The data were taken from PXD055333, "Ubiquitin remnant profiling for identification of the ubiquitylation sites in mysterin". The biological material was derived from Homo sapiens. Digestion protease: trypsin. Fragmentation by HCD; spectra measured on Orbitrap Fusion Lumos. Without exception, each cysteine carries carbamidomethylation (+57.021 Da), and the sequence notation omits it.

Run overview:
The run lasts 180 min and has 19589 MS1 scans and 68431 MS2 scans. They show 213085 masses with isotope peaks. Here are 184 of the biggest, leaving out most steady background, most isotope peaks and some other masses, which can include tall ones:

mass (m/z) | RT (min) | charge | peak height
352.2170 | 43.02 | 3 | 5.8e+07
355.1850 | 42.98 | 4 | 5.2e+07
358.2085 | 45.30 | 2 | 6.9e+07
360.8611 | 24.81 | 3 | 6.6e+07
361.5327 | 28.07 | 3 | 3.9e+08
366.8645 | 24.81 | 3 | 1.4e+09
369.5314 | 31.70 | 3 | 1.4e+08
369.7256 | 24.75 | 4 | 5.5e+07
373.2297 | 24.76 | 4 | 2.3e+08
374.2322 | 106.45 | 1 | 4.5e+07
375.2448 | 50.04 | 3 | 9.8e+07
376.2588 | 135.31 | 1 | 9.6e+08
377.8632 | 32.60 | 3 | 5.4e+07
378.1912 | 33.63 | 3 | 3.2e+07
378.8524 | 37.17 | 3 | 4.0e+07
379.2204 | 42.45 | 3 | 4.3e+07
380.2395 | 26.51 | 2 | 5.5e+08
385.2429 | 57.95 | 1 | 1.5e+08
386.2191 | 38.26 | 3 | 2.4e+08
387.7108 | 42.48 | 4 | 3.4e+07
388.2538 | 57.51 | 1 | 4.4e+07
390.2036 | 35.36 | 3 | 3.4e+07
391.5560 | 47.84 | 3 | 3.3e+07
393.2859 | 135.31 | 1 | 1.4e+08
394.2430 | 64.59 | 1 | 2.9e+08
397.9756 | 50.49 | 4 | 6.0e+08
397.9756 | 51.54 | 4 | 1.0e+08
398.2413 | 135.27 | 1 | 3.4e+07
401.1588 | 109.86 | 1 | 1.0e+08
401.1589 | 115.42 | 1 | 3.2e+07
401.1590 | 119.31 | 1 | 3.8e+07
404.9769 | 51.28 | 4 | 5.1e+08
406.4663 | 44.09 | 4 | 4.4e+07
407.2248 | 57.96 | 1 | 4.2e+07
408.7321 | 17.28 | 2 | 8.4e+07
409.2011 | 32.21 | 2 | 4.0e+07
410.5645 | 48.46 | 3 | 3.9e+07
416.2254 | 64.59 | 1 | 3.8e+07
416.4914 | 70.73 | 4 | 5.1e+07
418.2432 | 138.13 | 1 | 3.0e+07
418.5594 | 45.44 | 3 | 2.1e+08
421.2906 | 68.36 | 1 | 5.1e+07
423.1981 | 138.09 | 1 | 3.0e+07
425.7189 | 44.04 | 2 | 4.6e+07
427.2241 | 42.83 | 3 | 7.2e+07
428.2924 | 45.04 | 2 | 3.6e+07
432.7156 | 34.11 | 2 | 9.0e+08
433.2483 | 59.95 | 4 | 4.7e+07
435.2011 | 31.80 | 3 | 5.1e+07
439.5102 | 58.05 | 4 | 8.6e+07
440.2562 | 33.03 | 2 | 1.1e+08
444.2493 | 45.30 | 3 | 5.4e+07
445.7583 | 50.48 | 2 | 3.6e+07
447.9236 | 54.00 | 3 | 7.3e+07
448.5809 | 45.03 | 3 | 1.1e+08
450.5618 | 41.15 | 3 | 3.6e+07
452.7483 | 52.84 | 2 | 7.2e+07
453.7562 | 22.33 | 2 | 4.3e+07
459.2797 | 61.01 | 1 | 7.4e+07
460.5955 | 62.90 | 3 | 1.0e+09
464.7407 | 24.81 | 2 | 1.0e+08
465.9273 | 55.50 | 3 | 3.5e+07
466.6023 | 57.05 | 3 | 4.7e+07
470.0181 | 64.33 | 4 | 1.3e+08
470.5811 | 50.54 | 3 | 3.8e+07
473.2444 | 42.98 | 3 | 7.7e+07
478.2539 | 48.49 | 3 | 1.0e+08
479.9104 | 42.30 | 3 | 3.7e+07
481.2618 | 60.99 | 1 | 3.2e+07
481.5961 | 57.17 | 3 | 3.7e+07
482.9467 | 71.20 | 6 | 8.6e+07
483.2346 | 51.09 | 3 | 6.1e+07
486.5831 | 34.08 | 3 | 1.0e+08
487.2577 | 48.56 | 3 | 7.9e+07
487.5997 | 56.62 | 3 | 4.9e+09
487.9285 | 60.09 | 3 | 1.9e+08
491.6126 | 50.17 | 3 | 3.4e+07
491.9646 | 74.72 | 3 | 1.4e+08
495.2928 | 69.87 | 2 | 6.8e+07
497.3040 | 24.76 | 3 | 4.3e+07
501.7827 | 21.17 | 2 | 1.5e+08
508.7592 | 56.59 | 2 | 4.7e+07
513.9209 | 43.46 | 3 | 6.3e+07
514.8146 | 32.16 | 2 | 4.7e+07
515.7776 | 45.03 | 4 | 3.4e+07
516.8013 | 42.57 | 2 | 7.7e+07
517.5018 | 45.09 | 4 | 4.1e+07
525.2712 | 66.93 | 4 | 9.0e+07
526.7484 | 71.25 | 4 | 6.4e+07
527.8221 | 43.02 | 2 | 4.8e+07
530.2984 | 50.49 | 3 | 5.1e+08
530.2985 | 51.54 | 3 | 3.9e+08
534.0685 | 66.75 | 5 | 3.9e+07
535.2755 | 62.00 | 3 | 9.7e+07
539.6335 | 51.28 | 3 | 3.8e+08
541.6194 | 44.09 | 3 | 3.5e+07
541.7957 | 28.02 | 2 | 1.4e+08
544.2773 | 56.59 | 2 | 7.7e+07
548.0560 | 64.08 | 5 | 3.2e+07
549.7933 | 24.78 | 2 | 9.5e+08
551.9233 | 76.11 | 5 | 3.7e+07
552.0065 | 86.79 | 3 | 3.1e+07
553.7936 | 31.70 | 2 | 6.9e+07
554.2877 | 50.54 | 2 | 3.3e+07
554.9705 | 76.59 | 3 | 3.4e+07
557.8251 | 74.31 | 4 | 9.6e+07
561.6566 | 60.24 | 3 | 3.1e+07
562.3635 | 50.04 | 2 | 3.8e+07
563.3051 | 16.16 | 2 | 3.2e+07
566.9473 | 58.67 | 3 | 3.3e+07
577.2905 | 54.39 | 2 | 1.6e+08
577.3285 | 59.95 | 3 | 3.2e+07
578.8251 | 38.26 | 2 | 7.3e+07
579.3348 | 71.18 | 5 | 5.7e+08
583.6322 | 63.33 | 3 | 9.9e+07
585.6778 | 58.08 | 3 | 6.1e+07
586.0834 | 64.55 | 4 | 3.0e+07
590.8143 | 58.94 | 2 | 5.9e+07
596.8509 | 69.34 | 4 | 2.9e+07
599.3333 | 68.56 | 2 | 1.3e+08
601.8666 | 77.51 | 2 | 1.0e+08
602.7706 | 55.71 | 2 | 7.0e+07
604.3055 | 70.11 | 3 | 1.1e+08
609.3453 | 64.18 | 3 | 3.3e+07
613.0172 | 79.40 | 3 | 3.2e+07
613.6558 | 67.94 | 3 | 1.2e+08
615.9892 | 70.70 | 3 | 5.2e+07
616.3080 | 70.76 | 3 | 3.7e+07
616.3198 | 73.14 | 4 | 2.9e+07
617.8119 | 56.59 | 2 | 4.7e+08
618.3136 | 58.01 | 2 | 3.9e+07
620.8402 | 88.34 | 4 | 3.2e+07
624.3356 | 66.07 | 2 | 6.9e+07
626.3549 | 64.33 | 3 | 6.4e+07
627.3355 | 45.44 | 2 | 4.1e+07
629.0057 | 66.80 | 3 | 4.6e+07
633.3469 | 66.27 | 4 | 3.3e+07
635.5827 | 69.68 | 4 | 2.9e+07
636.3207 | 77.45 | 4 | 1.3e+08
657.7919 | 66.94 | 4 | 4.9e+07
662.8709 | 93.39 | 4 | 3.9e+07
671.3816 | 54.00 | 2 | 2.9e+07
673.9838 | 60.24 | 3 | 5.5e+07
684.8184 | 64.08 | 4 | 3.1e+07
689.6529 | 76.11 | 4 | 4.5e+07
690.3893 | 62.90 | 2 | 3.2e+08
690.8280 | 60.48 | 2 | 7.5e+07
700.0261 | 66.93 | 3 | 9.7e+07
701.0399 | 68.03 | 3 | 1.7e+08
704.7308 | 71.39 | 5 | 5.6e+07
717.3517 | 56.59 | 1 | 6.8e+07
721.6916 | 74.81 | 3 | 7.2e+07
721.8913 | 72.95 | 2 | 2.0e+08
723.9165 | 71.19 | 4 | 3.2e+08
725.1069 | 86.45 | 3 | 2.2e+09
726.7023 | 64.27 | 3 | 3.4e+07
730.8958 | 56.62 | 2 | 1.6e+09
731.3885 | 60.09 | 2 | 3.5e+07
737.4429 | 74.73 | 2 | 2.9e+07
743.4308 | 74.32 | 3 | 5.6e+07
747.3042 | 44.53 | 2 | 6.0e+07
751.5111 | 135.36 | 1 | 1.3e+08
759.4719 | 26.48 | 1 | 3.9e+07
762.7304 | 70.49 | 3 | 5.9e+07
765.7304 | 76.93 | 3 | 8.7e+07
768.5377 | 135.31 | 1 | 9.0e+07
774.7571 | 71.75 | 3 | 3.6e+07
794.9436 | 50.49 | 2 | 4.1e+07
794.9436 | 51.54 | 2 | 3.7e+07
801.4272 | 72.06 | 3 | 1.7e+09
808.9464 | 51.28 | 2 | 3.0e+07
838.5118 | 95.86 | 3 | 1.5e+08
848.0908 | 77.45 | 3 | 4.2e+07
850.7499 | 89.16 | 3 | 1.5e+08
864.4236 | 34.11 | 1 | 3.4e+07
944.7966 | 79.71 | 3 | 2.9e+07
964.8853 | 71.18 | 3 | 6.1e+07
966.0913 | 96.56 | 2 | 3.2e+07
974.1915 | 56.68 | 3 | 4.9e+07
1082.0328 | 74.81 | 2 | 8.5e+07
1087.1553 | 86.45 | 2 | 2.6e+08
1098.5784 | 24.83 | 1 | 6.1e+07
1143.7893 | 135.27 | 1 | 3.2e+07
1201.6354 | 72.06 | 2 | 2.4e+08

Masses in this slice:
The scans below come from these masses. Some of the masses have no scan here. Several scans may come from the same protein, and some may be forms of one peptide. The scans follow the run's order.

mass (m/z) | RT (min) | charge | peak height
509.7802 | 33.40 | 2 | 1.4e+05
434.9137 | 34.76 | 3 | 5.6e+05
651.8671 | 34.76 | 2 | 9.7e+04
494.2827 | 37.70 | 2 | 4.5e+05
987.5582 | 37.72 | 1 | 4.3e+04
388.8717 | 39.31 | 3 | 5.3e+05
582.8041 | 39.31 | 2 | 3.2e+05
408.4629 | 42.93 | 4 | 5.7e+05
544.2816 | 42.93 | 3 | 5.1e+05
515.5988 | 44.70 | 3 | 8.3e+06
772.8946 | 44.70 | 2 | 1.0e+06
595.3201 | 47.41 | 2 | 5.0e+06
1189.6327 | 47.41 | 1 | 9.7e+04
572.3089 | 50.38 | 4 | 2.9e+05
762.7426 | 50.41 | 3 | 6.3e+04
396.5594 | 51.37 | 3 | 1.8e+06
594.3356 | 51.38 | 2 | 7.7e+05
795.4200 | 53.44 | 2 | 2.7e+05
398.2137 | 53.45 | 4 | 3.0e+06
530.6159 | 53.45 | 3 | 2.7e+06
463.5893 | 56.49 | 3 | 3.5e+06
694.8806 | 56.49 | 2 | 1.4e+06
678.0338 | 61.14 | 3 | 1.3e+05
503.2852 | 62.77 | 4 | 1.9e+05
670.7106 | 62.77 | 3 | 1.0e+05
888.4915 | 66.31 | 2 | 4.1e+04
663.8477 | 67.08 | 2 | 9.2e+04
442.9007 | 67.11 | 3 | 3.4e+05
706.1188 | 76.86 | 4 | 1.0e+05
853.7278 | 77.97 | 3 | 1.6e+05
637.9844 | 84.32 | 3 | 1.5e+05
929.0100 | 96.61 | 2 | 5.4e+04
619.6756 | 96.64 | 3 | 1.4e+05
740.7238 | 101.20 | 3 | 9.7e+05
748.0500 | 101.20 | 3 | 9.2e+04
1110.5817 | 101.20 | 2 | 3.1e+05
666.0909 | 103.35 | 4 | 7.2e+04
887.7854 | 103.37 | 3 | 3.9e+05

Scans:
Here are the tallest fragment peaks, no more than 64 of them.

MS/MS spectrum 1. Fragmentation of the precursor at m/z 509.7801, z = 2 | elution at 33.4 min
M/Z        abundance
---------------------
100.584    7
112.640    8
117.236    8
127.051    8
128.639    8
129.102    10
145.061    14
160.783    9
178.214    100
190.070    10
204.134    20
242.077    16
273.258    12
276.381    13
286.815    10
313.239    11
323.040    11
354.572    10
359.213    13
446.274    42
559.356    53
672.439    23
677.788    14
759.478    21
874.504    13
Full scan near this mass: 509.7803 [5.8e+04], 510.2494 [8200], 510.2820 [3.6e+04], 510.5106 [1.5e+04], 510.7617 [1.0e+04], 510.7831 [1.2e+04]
Candidate: GSDSLIK(+114.04)GK, 99%
From: Prohibitin-2 (PHB2, Q99623)
Ions assigned: y2+ at 204.134 | y3+ at 446.274 | y4+ at 559.356 | y5+ at 672.439 | y6+ at 759.478 | y7+ at 874.504 | b2+ at 145.061 | y1-H2O+ at 129.102 | b2-H2O+ at 127.051 | b3-H2O+ at 242.077

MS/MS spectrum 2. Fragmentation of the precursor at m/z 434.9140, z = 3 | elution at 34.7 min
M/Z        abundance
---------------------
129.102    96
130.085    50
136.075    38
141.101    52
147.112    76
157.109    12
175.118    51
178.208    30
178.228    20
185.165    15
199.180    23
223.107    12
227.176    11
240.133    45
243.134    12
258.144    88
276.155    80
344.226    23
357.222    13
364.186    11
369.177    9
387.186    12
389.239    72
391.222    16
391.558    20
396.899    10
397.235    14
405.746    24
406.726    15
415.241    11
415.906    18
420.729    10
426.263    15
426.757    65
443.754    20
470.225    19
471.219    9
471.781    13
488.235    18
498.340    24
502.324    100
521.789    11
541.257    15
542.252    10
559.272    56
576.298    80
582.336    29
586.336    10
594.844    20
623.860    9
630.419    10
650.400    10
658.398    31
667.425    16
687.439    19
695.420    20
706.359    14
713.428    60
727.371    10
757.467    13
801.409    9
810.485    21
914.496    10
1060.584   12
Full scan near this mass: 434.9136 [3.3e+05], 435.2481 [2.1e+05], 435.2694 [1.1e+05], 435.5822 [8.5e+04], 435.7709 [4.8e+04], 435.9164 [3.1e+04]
Candidate: KEETAK(+114.04)LIEK, 99%
From: Elongation factor 2 (EEF2, P13639)
Ions assigned: y1+ at 147.112 | y2+ at 276.155 | y3+ at 389.239 | y4+ at 502.324 | b2+ at 258.144 | b3+ at 387.186 | b4+ at 488.235 | b5+ at 559.272 | b6+ at 801.409 | b7+ at 914.496 | y1-H2O+ at 129.102 | y1-NH3+ at 130.085 | b2-H2O+ at 240.133 | b3-H2O+ at 369.177 | b4-H2O+ at 470.225 | b5-H2O+ at 541.257

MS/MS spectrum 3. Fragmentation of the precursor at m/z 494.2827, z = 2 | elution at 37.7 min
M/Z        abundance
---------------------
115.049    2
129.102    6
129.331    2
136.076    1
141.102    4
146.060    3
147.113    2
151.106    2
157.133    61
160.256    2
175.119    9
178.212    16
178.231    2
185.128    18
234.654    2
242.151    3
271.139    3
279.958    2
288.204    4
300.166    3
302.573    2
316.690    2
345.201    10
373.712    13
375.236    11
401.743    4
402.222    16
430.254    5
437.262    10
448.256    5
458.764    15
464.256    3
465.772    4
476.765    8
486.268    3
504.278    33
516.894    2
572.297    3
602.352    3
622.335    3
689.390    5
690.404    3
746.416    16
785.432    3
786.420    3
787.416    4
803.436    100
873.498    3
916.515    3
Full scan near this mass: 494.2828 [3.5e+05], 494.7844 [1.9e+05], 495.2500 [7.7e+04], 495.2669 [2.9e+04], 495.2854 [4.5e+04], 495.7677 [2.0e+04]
Candidate: ALGK(+114.04)ESLR, 99%
From: Galactokinase (GALK1, P51570)
Ions assigned: y1+ at 175.119 | y2+ at 288.204 | y3+ at 375.236 | y4+ at 504.278 | y5+ at 746.416 | y5++ at 373.712 | y6+ at 803.436 | y6++ at 402.222 | y7+ at 916.515 | y7++ at 458.764 | b2+ at 185.128 | b3+ at 242.151 | y4-H2O+ at 486.268 | y6-H2O+ at 785.432 | y6-NH3+ at 786.420 | a2+ at 157.133 | int(GK(+114.04)) at 300.166

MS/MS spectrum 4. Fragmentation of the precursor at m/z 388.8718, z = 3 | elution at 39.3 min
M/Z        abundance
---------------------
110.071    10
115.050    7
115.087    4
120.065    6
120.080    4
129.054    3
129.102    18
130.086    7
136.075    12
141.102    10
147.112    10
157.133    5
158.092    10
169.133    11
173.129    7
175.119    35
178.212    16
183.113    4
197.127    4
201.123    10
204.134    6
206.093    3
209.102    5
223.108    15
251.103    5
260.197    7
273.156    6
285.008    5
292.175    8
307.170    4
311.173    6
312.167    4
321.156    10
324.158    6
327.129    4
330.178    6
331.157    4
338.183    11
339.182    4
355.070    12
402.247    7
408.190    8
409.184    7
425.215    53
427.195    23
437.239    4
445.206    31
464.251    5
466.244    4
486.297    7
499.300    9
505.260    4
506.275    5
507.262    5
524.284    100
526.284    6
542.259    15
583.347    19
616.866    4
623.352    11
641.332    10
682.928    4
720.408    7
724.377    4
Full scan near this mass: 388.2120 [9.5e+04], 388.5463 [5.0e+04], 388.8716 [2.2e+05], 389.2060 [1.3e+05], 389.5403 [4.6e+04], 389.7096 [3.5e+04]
Candidate: K(+114.04)SDPVVSYR, 99%
From: Elongation factor 2 (EEF2, P13639)
Ions assigned: y1+ at 175.119 | y2+ at 338.183 | y3+ at 425.215 | y4+ at 524.284 | y5+ at 623.352 | y6+ at 720.408 | b2+ at 330.178 | b3+ at 445.206 | b3++ at 223.108 | b4+ at 542.259 | b5+ at 641.332 | y1-NH3+ at 158.092 | y2-NH3+ at 321.156 | y3-NH3+ at 408.190 | y4-H2O+ at 506.275 | y4-NH3+ at 507.262 | b2-H2O+ at 312.167 | b3-H2O+ at 427.195 | int(PV-CO) at 169.133 | int(PV) at 197.127 | int(SY) at 251.103 | imm Y at 136.075

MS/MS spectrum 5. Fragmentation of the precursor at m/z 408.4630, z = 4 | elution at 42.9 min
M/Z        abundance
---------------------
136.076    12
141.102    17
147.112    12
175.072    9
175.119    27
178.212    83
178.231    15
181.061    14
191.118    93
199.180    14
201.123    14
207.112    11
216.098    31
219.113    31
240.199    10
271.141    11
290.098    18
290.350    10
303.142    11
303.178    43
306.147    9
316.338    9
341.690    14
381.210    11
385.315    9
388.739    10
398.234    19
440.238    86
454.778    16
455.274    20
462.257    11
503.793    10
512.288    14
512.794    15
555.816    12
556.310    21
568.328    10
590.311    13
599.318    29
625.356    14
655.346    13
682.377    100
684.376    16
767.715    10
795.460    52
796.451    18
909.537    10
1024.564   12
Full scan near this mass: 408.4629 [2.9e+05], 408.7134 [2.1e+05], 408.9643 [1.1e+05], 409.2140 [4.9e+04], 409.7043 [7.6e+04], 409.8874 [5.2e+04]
Candidate: AFSQSSDLIK(+114.04)HQR, 99%
From: Zinc finger protein 768 (ZNF768, Q9H5H4)
Ions assigned: y1+ at 175.119 | y2+ at 303.178 | y3+ at 440.238 | y4+ at 682.377 | y4++ at 341.690 | y5+ at 795.460 | y5++ at 398.234 | y6++ at 454.778 | y7++ at 512.288 | y9++ at 599.318 | b2+ at 219.113 | b3+ at 306.147 | y9-H2O++ at 590.311 | a2+ at 191.118 | int(SS) at 175.072 | int(SQ) at 216.098 | int(SSD) at 290.098 | y7++ M+1 at 512.794

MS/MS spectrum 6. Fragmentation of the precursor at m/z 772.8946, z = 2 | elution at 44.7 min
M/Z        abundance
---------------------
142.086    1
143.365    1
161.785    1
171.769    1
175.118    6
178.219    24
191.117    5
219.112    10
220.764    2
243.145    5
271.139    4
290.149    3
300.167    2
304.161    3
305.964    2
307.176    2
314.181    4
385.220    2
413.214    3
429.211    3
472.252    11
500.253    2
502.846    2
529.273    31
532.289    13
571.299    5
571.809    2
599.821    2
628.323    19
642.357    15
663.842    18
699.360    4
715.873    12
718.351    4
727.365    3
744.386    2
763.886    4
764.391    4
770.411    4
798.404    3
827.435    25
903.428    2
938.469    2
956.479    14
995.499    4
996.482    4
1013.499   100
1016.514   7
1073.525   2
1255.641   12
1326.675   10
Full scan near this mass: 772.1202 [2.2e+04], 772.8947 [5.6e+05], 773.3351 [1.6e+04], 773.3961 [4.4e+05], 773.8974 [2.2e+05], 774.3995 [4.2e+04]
Candidate: FAAK(+114.04)GEGQLGPAER, 99%
From: Elongation factor 2 (EEF2, P13639)
Ions assigned: y1+ at 175.118 | y2+ at 304.161 | y4+ at 472.252 | y5+ at 529.273 | y6+ at 642.357 | y7+ at 770.411 | y8+ at 827.435 | y9+ at 956.479 | y10+ at 1013.499 | y11+ at 1255.641 | y11++ at 628.323 | y12+ at 1326.675 | y12++ at 663.842 | y13++ at 699.360 | b2+ at 219.112 | b3+ at 290.149 | b4+ at 532.289 | b6+ at 718.351 | b8+ at 903.428 | b9+ at 1016.514 | y9-H2O+ at 938.469 | y10-H2O+ at 995.499 | y10-NH3+ at 996.482 | b5-H2O+ at 571.299 | b9-NH3++ at 500.253 | a2+ at 191.117 | prec-H2O++ at 763.886 | int(K(+114.04)G) at 300.167 | int(AK(+114.04)) at 314.181 | int(AAK(+114.04)) at 385.220 | int(K(+114.04)GE) at 429.211 | prec-H2O++ M+1 at 764.391

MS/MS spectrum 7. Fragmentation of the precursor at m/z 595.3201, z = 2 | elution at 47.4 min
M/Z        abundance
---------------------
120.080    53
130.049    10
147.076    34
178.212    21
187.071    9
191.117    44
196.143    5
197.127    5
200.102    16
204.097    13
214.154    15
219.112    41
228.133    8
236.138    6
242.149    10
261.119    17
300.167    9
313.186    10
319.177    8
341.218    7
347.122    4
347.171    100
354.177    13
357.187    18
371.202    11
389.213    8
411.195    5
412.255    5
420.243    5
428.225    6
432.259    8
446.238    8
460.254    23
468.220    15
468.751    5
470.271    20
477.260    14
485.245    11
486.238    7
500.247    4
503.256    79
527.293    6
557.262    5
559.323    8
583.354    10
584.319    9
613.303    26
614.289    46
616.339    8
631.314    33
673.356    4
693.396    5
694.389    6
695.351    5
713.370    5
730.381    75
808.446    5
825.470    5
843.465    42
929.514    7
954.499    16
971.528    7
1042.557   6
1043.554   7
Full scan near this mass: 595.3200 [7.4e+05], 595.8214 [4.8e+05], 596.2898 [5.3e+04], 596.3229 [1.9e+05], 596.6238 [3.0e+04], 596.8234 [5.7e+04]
Candidate: FAQIVQK(+114.04)GGQ, 99%
From: Mitochondrial import inner membrane translocase subunit Tim8 B (TIMM8B, Q9Y5J9)
Ions assigned: y1+ at 147.076 | y2+ at 204.097 | y3+ at 261.119 | y4+ at 503.256 | y5+ at 631.314 | y6+ at 730.381 | y7+ at 843.465 | y8+ at 971.528 | y9+ at 1042.557 | b2+ at 219.112 | b3+ at 347.171 | b4+ at 460.254 | b5+ at 559.323 | b7+ at 929.514 | b9+ at 1043.554 | y1-NH3+ at 130.049 | y2-NH3+ at 187.071 | y4-H2O+ at 485.245 | y5-NH3+ at 614.289 | y8-NH3+ at 954.499 | a2+ at 191.117 | a3+ at 319.177 | a4+ at 432.259 | int(AQ) at 200.102 | int(QI-CO) at 214.154 | int(VQ) at 228.133 | int(QI) at 242.149 | int(K(+114.04)G) at 300.167 | int(AQI) at 313.186 | int(QIV) at 341.218 | int(K(+114.04)GG) at 357.187 | int(QK(+114.04)) at 371.202 | int(AQIV) at 412.255 | int(QK(+114.04)G) at 428.225 | int(VQK(+114.04)) at 470.271 | int(VQK(+114.04)G) at 527.293 | int(IVQK(+114.04)) at 583.354 | imm F at 120.080

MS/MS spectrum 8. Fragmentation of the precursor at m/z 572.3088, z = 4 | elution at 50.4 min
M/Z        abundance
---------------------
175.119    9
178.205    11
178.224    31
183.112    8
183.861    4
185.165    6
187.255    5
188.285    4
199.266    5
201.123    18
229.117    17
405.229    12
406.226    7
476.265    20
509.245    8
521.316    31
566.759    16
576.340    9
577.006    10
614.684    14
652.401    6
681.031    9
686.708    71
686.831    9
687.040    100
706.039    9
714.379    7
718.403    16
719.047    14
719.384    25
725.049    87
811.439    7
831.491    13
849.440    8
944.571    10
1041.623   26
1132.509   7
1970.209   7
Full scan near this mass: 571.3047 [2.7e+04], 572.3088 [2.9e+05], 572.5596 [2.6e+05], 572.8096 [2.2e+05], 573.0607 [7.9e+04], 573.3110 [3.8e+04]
Candidate: LDSEDKDKEGKPLLK(+114.04)AVMR, 99%
From: Elongation factor 2 (EEF2, P13639)
Ions assigned: y1+ at 175.119 | y3+ at 405.229 | y4+ at 476.265 | y5+ at 718.403 | y6+ at 831.491 | y7+ at 944.571 | y8+ at 1041.623 | y8++ at 521.316 | y14+++ at 576.340 | y15+++ at 614.684 | y17+++ at 686.708 | y18+++ at 725.049 | b2+ at 229.117 | a2+ at 201.123 | y17+++ M+1 at 687.040

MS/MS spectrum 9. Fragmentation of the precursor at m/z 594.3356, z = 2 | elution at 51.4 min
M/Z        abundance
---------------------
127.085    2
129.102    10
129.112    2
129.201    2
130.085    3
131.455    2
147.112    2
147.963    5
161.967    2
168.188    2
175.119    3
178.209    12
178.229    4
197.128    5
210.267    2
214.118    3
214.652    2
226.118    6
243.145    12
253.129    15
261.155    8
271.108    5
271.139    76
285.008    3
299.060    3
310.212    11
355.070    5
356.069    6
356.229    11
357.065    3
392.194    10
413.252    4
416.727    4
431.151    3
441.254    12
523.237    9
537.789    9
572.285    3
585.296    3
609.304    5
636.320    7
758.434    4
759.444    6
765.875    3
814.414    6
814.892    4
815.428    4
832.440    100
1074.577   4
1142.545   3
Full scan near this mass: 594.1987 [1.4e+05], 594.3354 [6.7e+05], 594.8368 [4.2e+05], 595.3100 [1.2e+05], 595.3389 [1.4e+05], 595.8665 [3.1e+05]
Candidate: IK(+114.04)PVLMMNK, 99%
From: Elongation factor 2 (EEF2, P13639)
Ions assigned: y1+ at 147.112 | y2+ at 261.155 | y3+ at 392.194 | y4+ at 523.237 | y5+ at 636.320 | y7+ at 832.440 | y7++ at 416.727 | y8+ at 1074.577 | y8++ at 537.789 | b2+ at 356.229 | y1-H2O+ at 129.102 | y1-NH3+ at 130.085 | y2-H2O+ at 243.145 | int(PV) at 197.128 | int(PVL) at 310.212 | int(PVLM) at 441.254

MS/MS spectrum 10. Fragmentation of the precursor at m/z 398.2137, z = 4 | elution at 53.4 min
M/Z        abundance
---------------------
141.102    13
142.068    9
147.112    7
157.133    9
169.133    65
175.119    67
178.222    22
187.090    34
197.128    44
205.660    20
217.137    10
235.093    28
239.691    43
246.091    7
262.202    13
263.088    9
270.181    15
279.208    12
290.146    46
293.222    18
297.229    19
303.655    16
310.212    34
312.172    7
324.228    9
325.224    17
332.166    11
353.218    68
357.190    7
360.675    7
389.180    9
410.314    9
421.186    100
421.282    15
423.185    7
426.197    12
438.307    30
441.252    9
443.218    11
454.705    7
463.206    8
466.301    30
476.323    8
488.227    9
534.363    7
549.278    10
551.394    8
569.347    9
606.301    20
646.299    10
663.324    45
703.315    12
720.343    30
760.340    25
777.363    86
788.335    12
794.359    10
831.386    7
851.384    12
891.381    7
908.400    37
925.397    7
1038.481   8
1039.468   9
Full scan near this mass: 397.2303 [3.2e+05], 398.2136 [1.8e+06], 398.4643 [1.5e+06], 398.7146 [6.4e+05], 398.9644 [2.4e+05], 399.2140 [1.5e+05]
Candidate: IKPVLMMNK(+114.04)MDR, 99%
From: Elongation factor 2 (EEF2, P13639)
Ions assigned: y1+ at 175.119 | y2+ at 290.146 | y3+ at 421.186 | y4+ at 663.324 | y4++ at 332.166 | y5+ at 777.363 | y5++ at 389.180 | y6+ at 908.400 | y6++ at 454.705 | b4+ at 438.307 | b5+ at 551.394 | y4-NH3+ at 646.299 | y5-NH3+ at 760.340 | y6-NH3+ at 891.381 | b4-NH3+ at 421.282 | b5-NH3+ at 534.363 | a4+ at 410.314 | int(PVL) at 310.212 | int(KPV) at 325.224 | int(PVLM) at 441.252 | int(MNK(+114.04)) at 488.227

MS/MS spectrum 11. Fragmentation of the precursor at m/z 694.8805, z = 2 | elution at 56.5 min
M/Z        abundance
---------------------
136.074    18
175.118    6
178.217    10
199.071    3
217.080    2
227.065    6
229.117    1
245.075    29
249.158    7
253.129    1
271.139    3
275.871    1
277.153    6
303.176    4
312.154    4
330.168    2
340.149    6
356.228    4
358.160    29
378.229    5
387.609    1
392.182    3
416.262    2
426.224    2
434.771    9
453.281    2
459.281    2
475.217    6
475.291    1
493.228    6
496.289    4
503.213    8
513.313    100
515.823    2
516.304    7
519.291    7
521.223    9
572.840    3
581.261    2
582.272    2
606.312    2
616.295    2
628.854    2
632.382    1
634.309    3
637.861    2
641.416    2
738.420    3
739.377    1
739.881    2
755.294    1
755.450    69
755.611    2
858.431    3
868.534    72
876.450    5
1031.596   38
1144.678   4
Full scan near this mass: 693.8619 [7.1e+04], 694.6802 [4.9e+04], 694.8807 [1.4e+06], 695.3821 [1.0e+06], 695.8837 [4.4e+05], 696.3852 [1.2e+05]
Candidate: EDLYLK(+114.04)PIQR, 99%
From: Elongation factor 2 (EEF2, P13639)
Ions assigned: y1+ at 175.118 | y2+ at 303.176 | y3+ at 416.262 | y4+ at 513.313 | y5+ at 755.450 | y5++ at 378.229 | y6+ at 868.534 | y6++ at 434.771 | y7+ at 1031.596 | y7++ at 516.304 | y8+ at 1144.678 | y8++ at 572.840 | b2+ at 245.075 | b3+ at 358.160 | b4+ at 521.223 | b5+ at 634.309 | b6+ at 876.450 | y4-NH3+ at 496.289 | y5-NH3+ at 738.420 | b2-H2O+ at 227.065 | b3-H2O+ at 340.149 | b4-H2O+ at 503.213 | b5-H2O+ at 616.295 | b6-H2O+ at 858.431 | a2+ at 217.080 | a3+ at 330.168 | a4+ at 493.228 | a5+ at 606.312 | int(DL) at 229.117 | int(LY-CO) at 249.158 | int(LY) at 277.153 | int(LK(+114.04)) at 356.228 | int(DLY) at 392.182 | int(LK(+114.04)P) at 453.281 | int(YLK(+114.04)) at 519.291 | imm Y at 136.074

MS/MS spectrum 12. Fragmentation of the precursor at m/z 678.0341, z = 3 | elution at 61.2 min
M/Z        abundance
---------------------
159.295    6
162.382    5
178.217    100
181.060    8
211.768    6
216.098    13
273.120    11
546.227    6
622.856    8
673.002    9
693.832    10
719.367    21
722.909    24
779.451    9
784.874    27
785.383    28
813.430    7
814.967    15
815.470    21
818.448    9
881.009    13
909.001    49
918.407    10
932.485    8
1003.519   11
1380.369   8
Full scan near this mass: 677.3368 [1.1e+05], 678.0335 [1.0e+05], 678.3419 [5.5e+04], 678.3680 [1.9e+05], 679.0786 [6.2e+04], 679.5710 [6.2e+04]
Candidate: SQGMALSLGDKINLSQK(+114.04)K, 50%; alternatively SQGMALSLGDK(+114.04)INLSQKK, 25%; alternatively SQGMALSLGDKINLSQKK(+114.04), 15%
Positional isomers that this scan does not fully resolve.
From: Coatomer subunit beta (COPB1, P53618)
Ions assigned under the best match: y10++ at 622.856 | y12++ at 722.909 | y13++ at 779.451 | y14++ at 814.967 | y16++ at 909.001 | b2+ at 216.098 | b3+ at 273.120 | y14++ M+1 at 815.470

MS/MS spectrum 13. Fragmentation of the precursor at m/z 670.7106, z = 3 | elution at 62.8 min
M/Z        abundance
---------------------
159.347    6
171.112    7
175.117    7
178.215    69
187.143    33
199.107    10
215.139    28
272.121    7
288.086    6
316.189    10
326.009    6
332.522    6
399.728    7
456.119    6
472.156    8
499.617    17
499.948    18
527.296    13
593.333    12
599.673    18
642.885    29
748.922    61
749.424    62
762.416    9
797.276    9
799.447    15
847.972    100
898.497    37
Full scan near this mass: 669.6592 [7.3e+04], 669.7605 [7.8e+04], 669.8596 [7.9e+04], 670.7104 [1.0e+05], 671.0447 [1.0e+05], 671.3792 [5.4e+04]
Candidate: TLTPTPDGK(+114.04)TMLRPVLR, 90%
From: Rho guanine nucleotide exchange factor 1 (ARHGEF1, Q92888)
Ions assigned: y1+ at 175.117 | y10++ at 642.885 | y12++ at 748.922 | y13++ at 799.447 | y14++ at 847.972 | y15++ at 898.497 | b2+ at 215.139 | b3+ at 316.189 | b6-H2O+ at 593.333 | a2+ at 187.143 | int(TP-CO) at 171.112 | int(TP) at 199.107 | y12++ M+1 at 749.424

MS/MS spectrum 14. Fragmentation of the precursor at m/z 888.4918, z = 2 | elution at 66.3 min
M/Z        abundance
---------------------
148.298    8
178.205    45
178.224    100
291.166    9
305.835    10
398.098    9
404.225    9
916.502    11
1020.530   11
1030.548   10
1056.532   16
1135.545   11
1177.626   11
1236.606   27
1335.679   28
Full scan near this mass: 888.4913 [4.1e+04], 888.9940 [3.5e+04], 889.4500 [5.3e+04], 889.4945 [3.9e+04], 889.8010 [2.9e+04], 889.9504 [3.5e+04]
Candidate: SVVAK(+114.04)FNASQLITQR, 60%
From: Prohibitin-2 (PHB2, Q99623), if the peptide is right
Ions assigned: y3+ at 404.225 | y9+ at 1030.548 | y10+ at 1177.626

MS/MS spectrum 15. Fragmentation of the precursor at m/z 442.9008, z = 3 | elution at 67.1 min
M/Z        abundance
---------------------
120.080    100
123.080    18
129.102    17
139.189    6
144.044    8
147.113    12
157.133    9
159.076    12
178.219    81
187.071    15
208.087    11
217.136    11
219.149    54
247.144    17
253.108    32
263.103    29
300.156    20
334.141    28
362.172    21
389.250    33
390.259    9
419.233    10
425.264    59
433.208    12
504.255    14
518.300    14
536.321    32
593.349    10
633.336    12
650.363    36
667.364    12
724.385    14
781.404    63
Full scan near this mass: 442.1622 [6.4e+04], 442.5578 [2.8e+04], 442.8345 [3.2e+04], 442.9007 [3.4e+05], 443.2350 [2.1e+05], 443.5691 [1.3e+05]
Candidate: VFDAIMNFK(+114.04)K, 99%
From: Elongation factor 2 (EEF2, P13639)
Ions assigned: y1+ at 147.113 | y2+ at 389.250 | y3+ at 536.321 | y4+ at 650.363 | y5+ at 781.404 | b2+ at 247.144 | b3+ at 362.172 | b4+ at 433.208 | y1-H2O+ at 129.102 | y4-NH3+ at 633.336 | a2+ at 219.149 | int(DA-CO) at 159.076 | int(DA) at 187.071 | int(FD) at 263.103 | int(DAI) at 300.156 | int(FDA) at 334.141 | int(NFK(+114.04)) at 504.255 | imm F at 120.080

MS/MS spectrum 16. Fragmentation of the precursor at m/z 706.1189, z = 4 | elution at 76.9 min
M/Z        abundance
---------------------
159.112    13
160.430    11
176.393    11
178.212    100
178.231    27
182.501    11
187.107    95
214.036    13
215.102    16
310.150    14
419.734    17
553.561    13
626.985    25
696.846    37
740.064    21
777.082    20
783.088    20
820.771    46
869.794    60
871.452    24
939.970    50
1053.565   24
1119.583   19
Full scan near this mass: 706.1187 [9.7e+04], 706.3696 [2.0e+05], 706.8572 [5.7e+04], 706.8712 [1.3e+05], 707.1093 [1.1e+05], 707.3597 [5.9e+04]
Candidate: DVFNQLLIHAALNCTSSVHK(+114.04)NVAR, 90%
From: Tetratricopeptide repeat protein 38 (TTC38, Q5R3I4)
Ions assigned: y6++ at 419.734 | y15++ at 871.452 | y16++ at 939.970 | y16+++ at 626.985 | y19+++ at 740.064 | y21+++ at 820.771 | y22+++ at 869.794 | b2+ at 215.102 | a2+ at 187.107

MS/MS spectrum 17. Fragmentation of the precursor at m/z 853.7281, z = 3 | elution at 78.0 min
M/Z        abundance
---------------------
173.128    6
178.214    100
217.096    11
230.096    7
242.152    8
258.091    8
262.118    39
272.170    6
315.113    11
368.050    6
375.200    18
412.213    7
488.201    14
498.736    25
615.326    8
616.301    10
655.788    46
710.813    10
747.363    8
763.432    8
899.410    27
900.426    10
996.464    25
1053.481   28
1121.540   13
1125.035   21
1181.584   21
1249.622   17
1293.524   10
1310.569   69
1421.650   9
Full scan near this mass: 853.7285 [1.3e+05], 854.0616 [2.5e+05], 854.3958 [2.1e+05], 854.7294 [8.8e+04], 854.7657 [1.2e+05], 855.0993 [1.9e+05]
Candidate: FNLMEK(+114.04)MLQPCGPPADKPEEN, 90%
From: Splicing factor 3B subunit 5 (SF3B5, Q9BWJ5)
Ions assigned: y4+ at 488.201 | y5+ at 616.301 | y8+ at 899.410 | y9+ at 996.464 | y9++ at 498.736 | y10+ at 1053.481 | y12+ at 1310.569 | y12++ at 655.788 | b2+ at 262.118 | b3+ at 375.200 | b8+ at 1121.540 | b9+ at 1249.622 | y12-NH3+ at 1293.524 | y13-H2O++ at 710.813 | int(PC-CO) at 230.096 | int(LQ) at 242.152 | int(PC) at 258.091 | int(PCG) at 315.113 | int(K(+114.04)MLQ) at 615.326

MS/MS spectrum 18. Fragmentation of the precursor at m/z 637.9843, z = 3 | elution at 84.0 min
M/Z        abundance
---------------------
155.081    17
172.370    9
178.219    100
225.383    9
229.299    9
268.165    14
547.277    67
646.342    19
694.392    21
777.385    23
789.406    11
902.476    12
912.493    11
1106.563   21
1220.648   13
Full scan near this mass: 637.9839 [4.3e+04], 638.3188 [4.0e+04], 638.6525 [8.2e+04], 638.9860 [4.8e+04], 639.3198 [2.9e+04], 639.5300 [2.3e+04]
Candidate: GPLMMYISK(+114.04)MVPTSDK, 90%
From: Elongation factor 2 (EEF2, P13639)
Ions assigned: y5+ at 547.277 | y6+ at 646.342 | y7+ at 777.385 | y9+ at 1106.563 | b2+ at 155.081 | b3+ at 268.165

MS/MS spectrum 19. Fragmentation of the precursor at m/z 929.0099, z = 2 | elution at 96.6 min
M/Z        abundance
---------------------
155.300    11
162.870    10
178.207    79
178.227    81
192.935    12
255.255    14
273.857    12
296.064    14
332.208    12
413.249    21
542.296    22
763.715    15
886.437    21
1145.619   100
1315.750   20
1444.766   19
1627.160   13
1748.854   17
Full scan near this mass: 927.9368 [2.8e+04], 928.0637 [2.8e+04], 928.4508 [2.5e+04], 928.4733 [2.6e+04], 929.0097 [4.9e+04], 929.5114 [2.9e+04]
Candidate: GLK(+114.04)EGIPALDNFLDKL, 60%
From: Elongation factor 2 (EEF2, P13639), if the peptide is right
Ions assigned: y10+ at 1145.619 | y13+ at 1444.766 | b3+ at 413.249 | b4+ at 542.296

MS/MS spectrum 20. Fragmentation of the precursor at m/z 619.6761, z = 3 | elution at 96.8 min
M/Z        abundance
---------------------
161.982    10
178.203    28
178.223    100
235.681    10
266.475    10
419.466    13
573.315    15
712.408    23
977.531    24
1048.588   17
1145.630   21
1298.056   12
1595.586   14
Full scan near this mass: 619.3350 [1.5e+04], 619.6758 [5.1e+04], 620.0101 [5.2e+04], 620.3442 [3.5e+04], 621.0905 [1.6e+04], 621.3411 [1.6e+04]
Candidate: GLK(+114.04)EGIPALDNFLDKL, 60%
From: Elongation factor 2 (EEF2, P13639), if the peptide is right
Ions assigned: y8+ at 977.531 | y9+ at 1048.588 | y10+ at 1145.630 | y10++ at 573.315 | b6+ at 712.408

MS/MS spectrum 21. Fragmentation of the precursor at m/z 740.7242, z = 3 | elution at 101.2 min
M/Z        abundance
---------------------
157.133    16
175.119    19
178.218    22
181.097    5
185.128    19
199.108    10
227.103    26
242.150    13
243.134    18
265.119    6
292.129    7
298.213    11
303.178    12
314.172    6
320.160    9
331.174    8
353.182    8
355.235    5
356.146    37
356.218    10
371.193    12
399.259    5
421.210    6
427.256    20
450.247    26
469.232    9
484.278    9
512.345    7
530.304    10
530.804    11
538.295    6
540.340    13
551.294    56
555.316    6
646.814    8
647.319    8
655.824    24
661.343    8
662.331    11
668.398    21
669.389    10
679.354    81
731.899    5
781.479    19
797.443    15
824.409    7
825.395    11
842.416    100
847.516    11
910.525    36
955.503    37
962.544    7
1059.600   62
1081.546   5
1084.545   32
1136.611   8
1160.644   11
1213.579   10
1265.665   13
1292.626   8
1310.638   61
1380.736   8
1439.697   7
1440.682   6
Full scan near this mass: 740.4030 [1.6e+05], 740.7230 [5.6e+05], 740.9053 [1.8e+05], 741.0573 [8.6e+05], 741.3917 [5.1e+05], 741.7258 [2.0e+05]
Candidate: ALLELQLEPEELYQTFQR, 99%
From: Elongation factor 2 (EEF2, P13639)
Ions assigned: y1+ at 175.119 | y2+ at 303.178 | y3+ at 450.247 | y4+ at 551.294 | y5+ at 679.354 | y6+ at 842.416 | y7+ at 955.503 | y8+ at 1084.545 | y9+ at 1213.579 | y10+ at 1310.638 | y10++ at 655.824 | b2+ at 185.128 | b3+ at 298.213 | b4+ at 427.256 | b5+ at 540.340 | b6+ at 668.398 | b7+ at 781.479 | b8+ at 910.525 | b10+ at 1136.611 | b11+ at 1265.665 | y5-H2O+ at 661.343 | y5-NH3+ at 662.331 | y5-H2O++ at 331.174 | y6-H2O+ at 824.409 | y6-NH3+ at 825.395 | y10-H2O+ at 1292.626 | y10-H2O++ at 646.814 | a2+ at 157.133 | a4+ at 399.259 | a5+ at 512.345 | int(EP-CO) at 199.108 | int(EP) at 227.103 | int(LQ) at 242.150 | int(LE) at 243.134 | int(YQ) at 292.129 | int(ELQ-H2O) at 353.182 | int(LQL) at 355.235 | int(EPE) at 356.146 | int(LLE) at 356.218 | int(ELQ) at 371.193 | int(LEPE) at 469.232 | int(LELQ) at 484.278 | y10-H2O++ M+1 at 647.319

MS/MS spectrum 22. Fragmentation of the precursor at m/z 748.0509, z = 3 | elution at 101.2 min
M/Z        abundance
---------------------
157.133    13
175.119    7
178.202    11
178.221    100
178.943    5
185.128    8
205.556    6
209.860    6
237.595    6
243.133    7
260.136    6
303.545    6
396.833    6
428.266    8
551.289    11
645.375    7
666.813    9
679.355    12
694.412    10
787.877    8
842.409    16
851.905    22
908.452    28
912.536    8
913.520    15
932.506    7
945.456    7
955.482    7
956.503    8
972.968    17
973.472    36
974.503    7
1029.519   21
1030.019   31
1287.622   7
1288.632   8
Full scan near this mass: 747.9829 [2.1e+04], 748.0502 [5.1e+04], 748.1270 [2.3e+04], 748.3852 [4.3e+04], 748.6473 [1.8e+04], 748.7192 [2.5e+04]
Compared with scan 21, the neutral mass is about 21.98 Da heavier. Recurring here: that scan's b2+, y1+, y4+, y5+, y6+ and y7+. Moved by the same mass, divided by the ion's charge: that scan's b11+ to 1287.622, y10++ to 666.813.
Candidate: ALLELQLEPEELYQTFQR and a sodium ion in place of a proton (+21.982 Da), position not fixed by the fragments, 90%
From: Elongation factor 2 (EEF2, P13639)
Ions assigned: y1+ at 175.119 | y4+ at 551.289 | y5+ at 679.355 | y6+ at 842.409 | y7+ at 955.482 | y10++ at 666.813 | y12++ at 787.877 | y13++ at 851.905 | y14++ at 908.452 | y15++ at 972.968 | y16++ at 1029.519 | b2+ at 185.128 | b11+ at 1287.622 | a2+ at 157.133 | y15++ M+1 at 973.472 | y16++ M+1 at 1030.019 | b11+ M+1 at 1288.632

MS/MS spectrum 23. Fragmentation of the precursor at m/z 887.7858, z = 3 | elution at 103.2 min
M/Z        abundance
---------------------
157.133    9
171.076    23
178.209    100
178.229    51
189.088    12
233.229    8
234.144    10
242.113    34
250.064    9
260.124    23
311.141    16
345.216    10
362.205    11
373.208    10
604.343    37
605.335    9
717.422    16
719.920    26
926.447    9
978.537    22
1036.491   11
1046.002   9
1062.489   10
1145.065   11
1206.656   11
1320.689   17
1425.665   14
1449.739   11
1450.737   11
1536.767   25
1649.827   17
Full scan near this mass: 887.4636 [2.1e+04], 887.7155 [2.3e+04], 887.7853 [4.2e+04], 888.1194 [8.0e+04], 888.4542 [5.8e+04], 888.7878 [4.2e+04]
Candidate: STAISLFYELSENDLNFIK(+114.04)QSK, 99%
From: Elongation factor 2 (EEF2, P13639)
Ions assigned: y2+ at 234.144 | y3+ at 362.205 | y4+ at 604.343 | y5+ at 717.422 | y7+ at 978.537 | y9+ at 1206.656 | y10+ at 1320.689 | y11+ at 1449.739 | y12+ at 1536.767 | y13+ at 1649.827 | y18++ at 1145.065 | b2+ at 189.088 | b3+ at 260.124 | b4+ at 373.208 | y16-NH3++ at 1036.491 | b2-H2O+ at 171.076 | b3-H2O+ at 242.113 | a4+ at 345.216 | int(FY) at 311.141 | y11+ M+1 at 1450.737

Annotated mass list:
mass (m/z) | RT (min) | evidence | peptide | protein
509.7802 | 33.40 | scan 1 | GSDSLIK(+114.04)GK | PHB2
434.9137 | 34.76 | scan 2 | KEETAK(+114.04)LIEK | EEF2
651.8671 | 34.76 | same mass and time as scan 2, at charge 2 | KEETAK(+114.04)LIEK | EEF2
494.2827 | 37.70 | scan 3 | ALGK(+114.04)ESLR | GALK1
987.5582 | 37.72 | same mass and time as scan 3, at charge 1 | ALGK(+114.04)ESLR | GALK1
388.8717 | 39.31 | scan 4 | K(+114.04)SDPVVSYR | EEF2
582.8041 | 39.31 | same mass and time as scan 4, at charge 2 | K(+114.04)SDPVVSYR | EEF2
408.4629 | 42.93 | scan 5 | AFSQSSDLIK(+114.04)HQR | ZNF768
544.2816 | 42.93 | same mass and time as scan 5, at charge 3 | AFSQSSDLIK(+114.04)HQR | ZNF768
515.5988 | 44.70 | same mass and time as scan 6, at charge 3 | FAAK(+114.04)GEGQLGPAER | EEF2
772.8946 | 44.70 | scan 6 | FAAK(+114.04)GEGQLGPAER | EEF2
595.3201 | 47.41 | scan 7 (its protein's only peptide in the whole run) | FAQIVQK(+114.04)GGQ | TIMM8B (rests on one peptide)
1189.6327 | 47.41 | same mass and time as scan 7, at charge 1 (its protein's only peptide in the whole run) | FAQIVQK(+114.04)GGQ | TIMM8B (rests on one peptide)
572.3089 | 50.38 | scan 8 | LDSEDKDKEGKPLLK(+114.04)AVMR | EEF2
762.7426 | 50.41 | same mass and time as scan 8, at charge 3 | LDSEDKDKEGKPLLK(+114.04)AVMR | EEF2
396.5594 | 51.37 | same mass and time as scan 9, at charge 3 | IK(+114.04)PVLMMNK | EEF2
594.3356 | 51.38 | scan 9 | IK(+114.04)PVLMMNK | EEF2
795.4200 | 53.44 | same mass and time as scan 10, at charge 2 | IKPVLMMNK(+114.04)MDR | EEF2
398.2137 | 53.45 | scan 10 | IKPVLMMNK(+114.04)MDR | EEF2
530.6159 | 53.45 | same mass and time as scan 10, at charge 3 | IKPVLMMNK(+114.04)MDR | EEF2
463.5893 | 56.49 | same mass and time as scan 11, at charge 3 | EDLYLK(+114.04)PIQR | EEF2
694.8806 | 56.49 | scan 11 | EDLYLK(+114.04)PIQR | EEF2
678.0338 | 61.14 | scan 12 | SQGMALSLGDKINLSQK(+114.04)K (site uncertain) | COPB1
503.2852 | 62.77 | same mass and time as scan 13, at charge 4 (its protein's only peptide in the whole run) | TLTPTPDGK(+114.04)TMLRPVLR | ARHGEF1 (rests on one peptide)
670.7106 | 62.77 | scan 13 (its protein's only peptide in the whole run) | TLTPTPDGK(+114.04)TMLRPVLR | ARHGEF1 (rests on one peptide)
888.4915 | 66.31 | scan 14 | SVVAK(+114.04)FNASQLITQR (uncertain) | PHB2, if the peptide is right
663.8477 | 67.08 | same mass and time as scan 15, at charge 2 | VFDAIMNFK(+114.04)K | EEF2
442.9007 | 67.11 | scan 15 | VFDAIMNFK(+114.04)K | EEF2
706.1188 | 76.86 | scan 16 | DVFNQLLIHAALNCTSSVHK(+114.04)NVAR | TTC38
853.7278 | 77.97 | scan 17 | FNLMEK(+114.04)MLQPCGPPADKPEEN | SF3B5
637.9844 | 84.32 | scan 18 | GPLMMYISK(+114.04)MVPTSDK | EEF2
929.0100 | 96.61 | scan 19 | GLK(+114.04)EGIPALDNFLDKL (uncertain) | EEF2, if the peptide is right
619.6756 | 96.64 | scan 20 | GLK(+114.04)EGIPALDNFLDKL (uncertain) | EEF2, if the peptide is right
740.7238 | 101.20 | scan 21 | ALLELQLEPEELYQTFQR | EEF2
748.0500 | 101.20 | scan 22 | ALLELQLEPEELYQTFQR with a sodium ion in place of a proton (+21.982 Da) (unlocalised) | EEF2
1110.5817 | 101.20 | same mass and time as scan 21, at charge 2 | ALLELQLEPEELYQTFQR | EEF2
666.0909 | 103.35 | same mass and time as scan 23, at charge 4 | STAISLFYELSENDLNFIK(+114.04)QSK | EEF2
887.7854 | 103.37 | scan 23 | STAISLFYELSENDLNFIK(+114.04)QSK | EEF2

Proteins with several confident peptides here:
- Scans 2, 4, 6, 8, 9, 10, 11, 15, 18, 21, 22 and 23: 11 peptides of Elongation factor 2 (EEF2, P13639). These scans cover residues 72-93, 151-180, 236-249, 300-318, 323-341, 392-407, 440-449 and 572-580 of its 858 residues. Scans 19 and 20 may belong here too.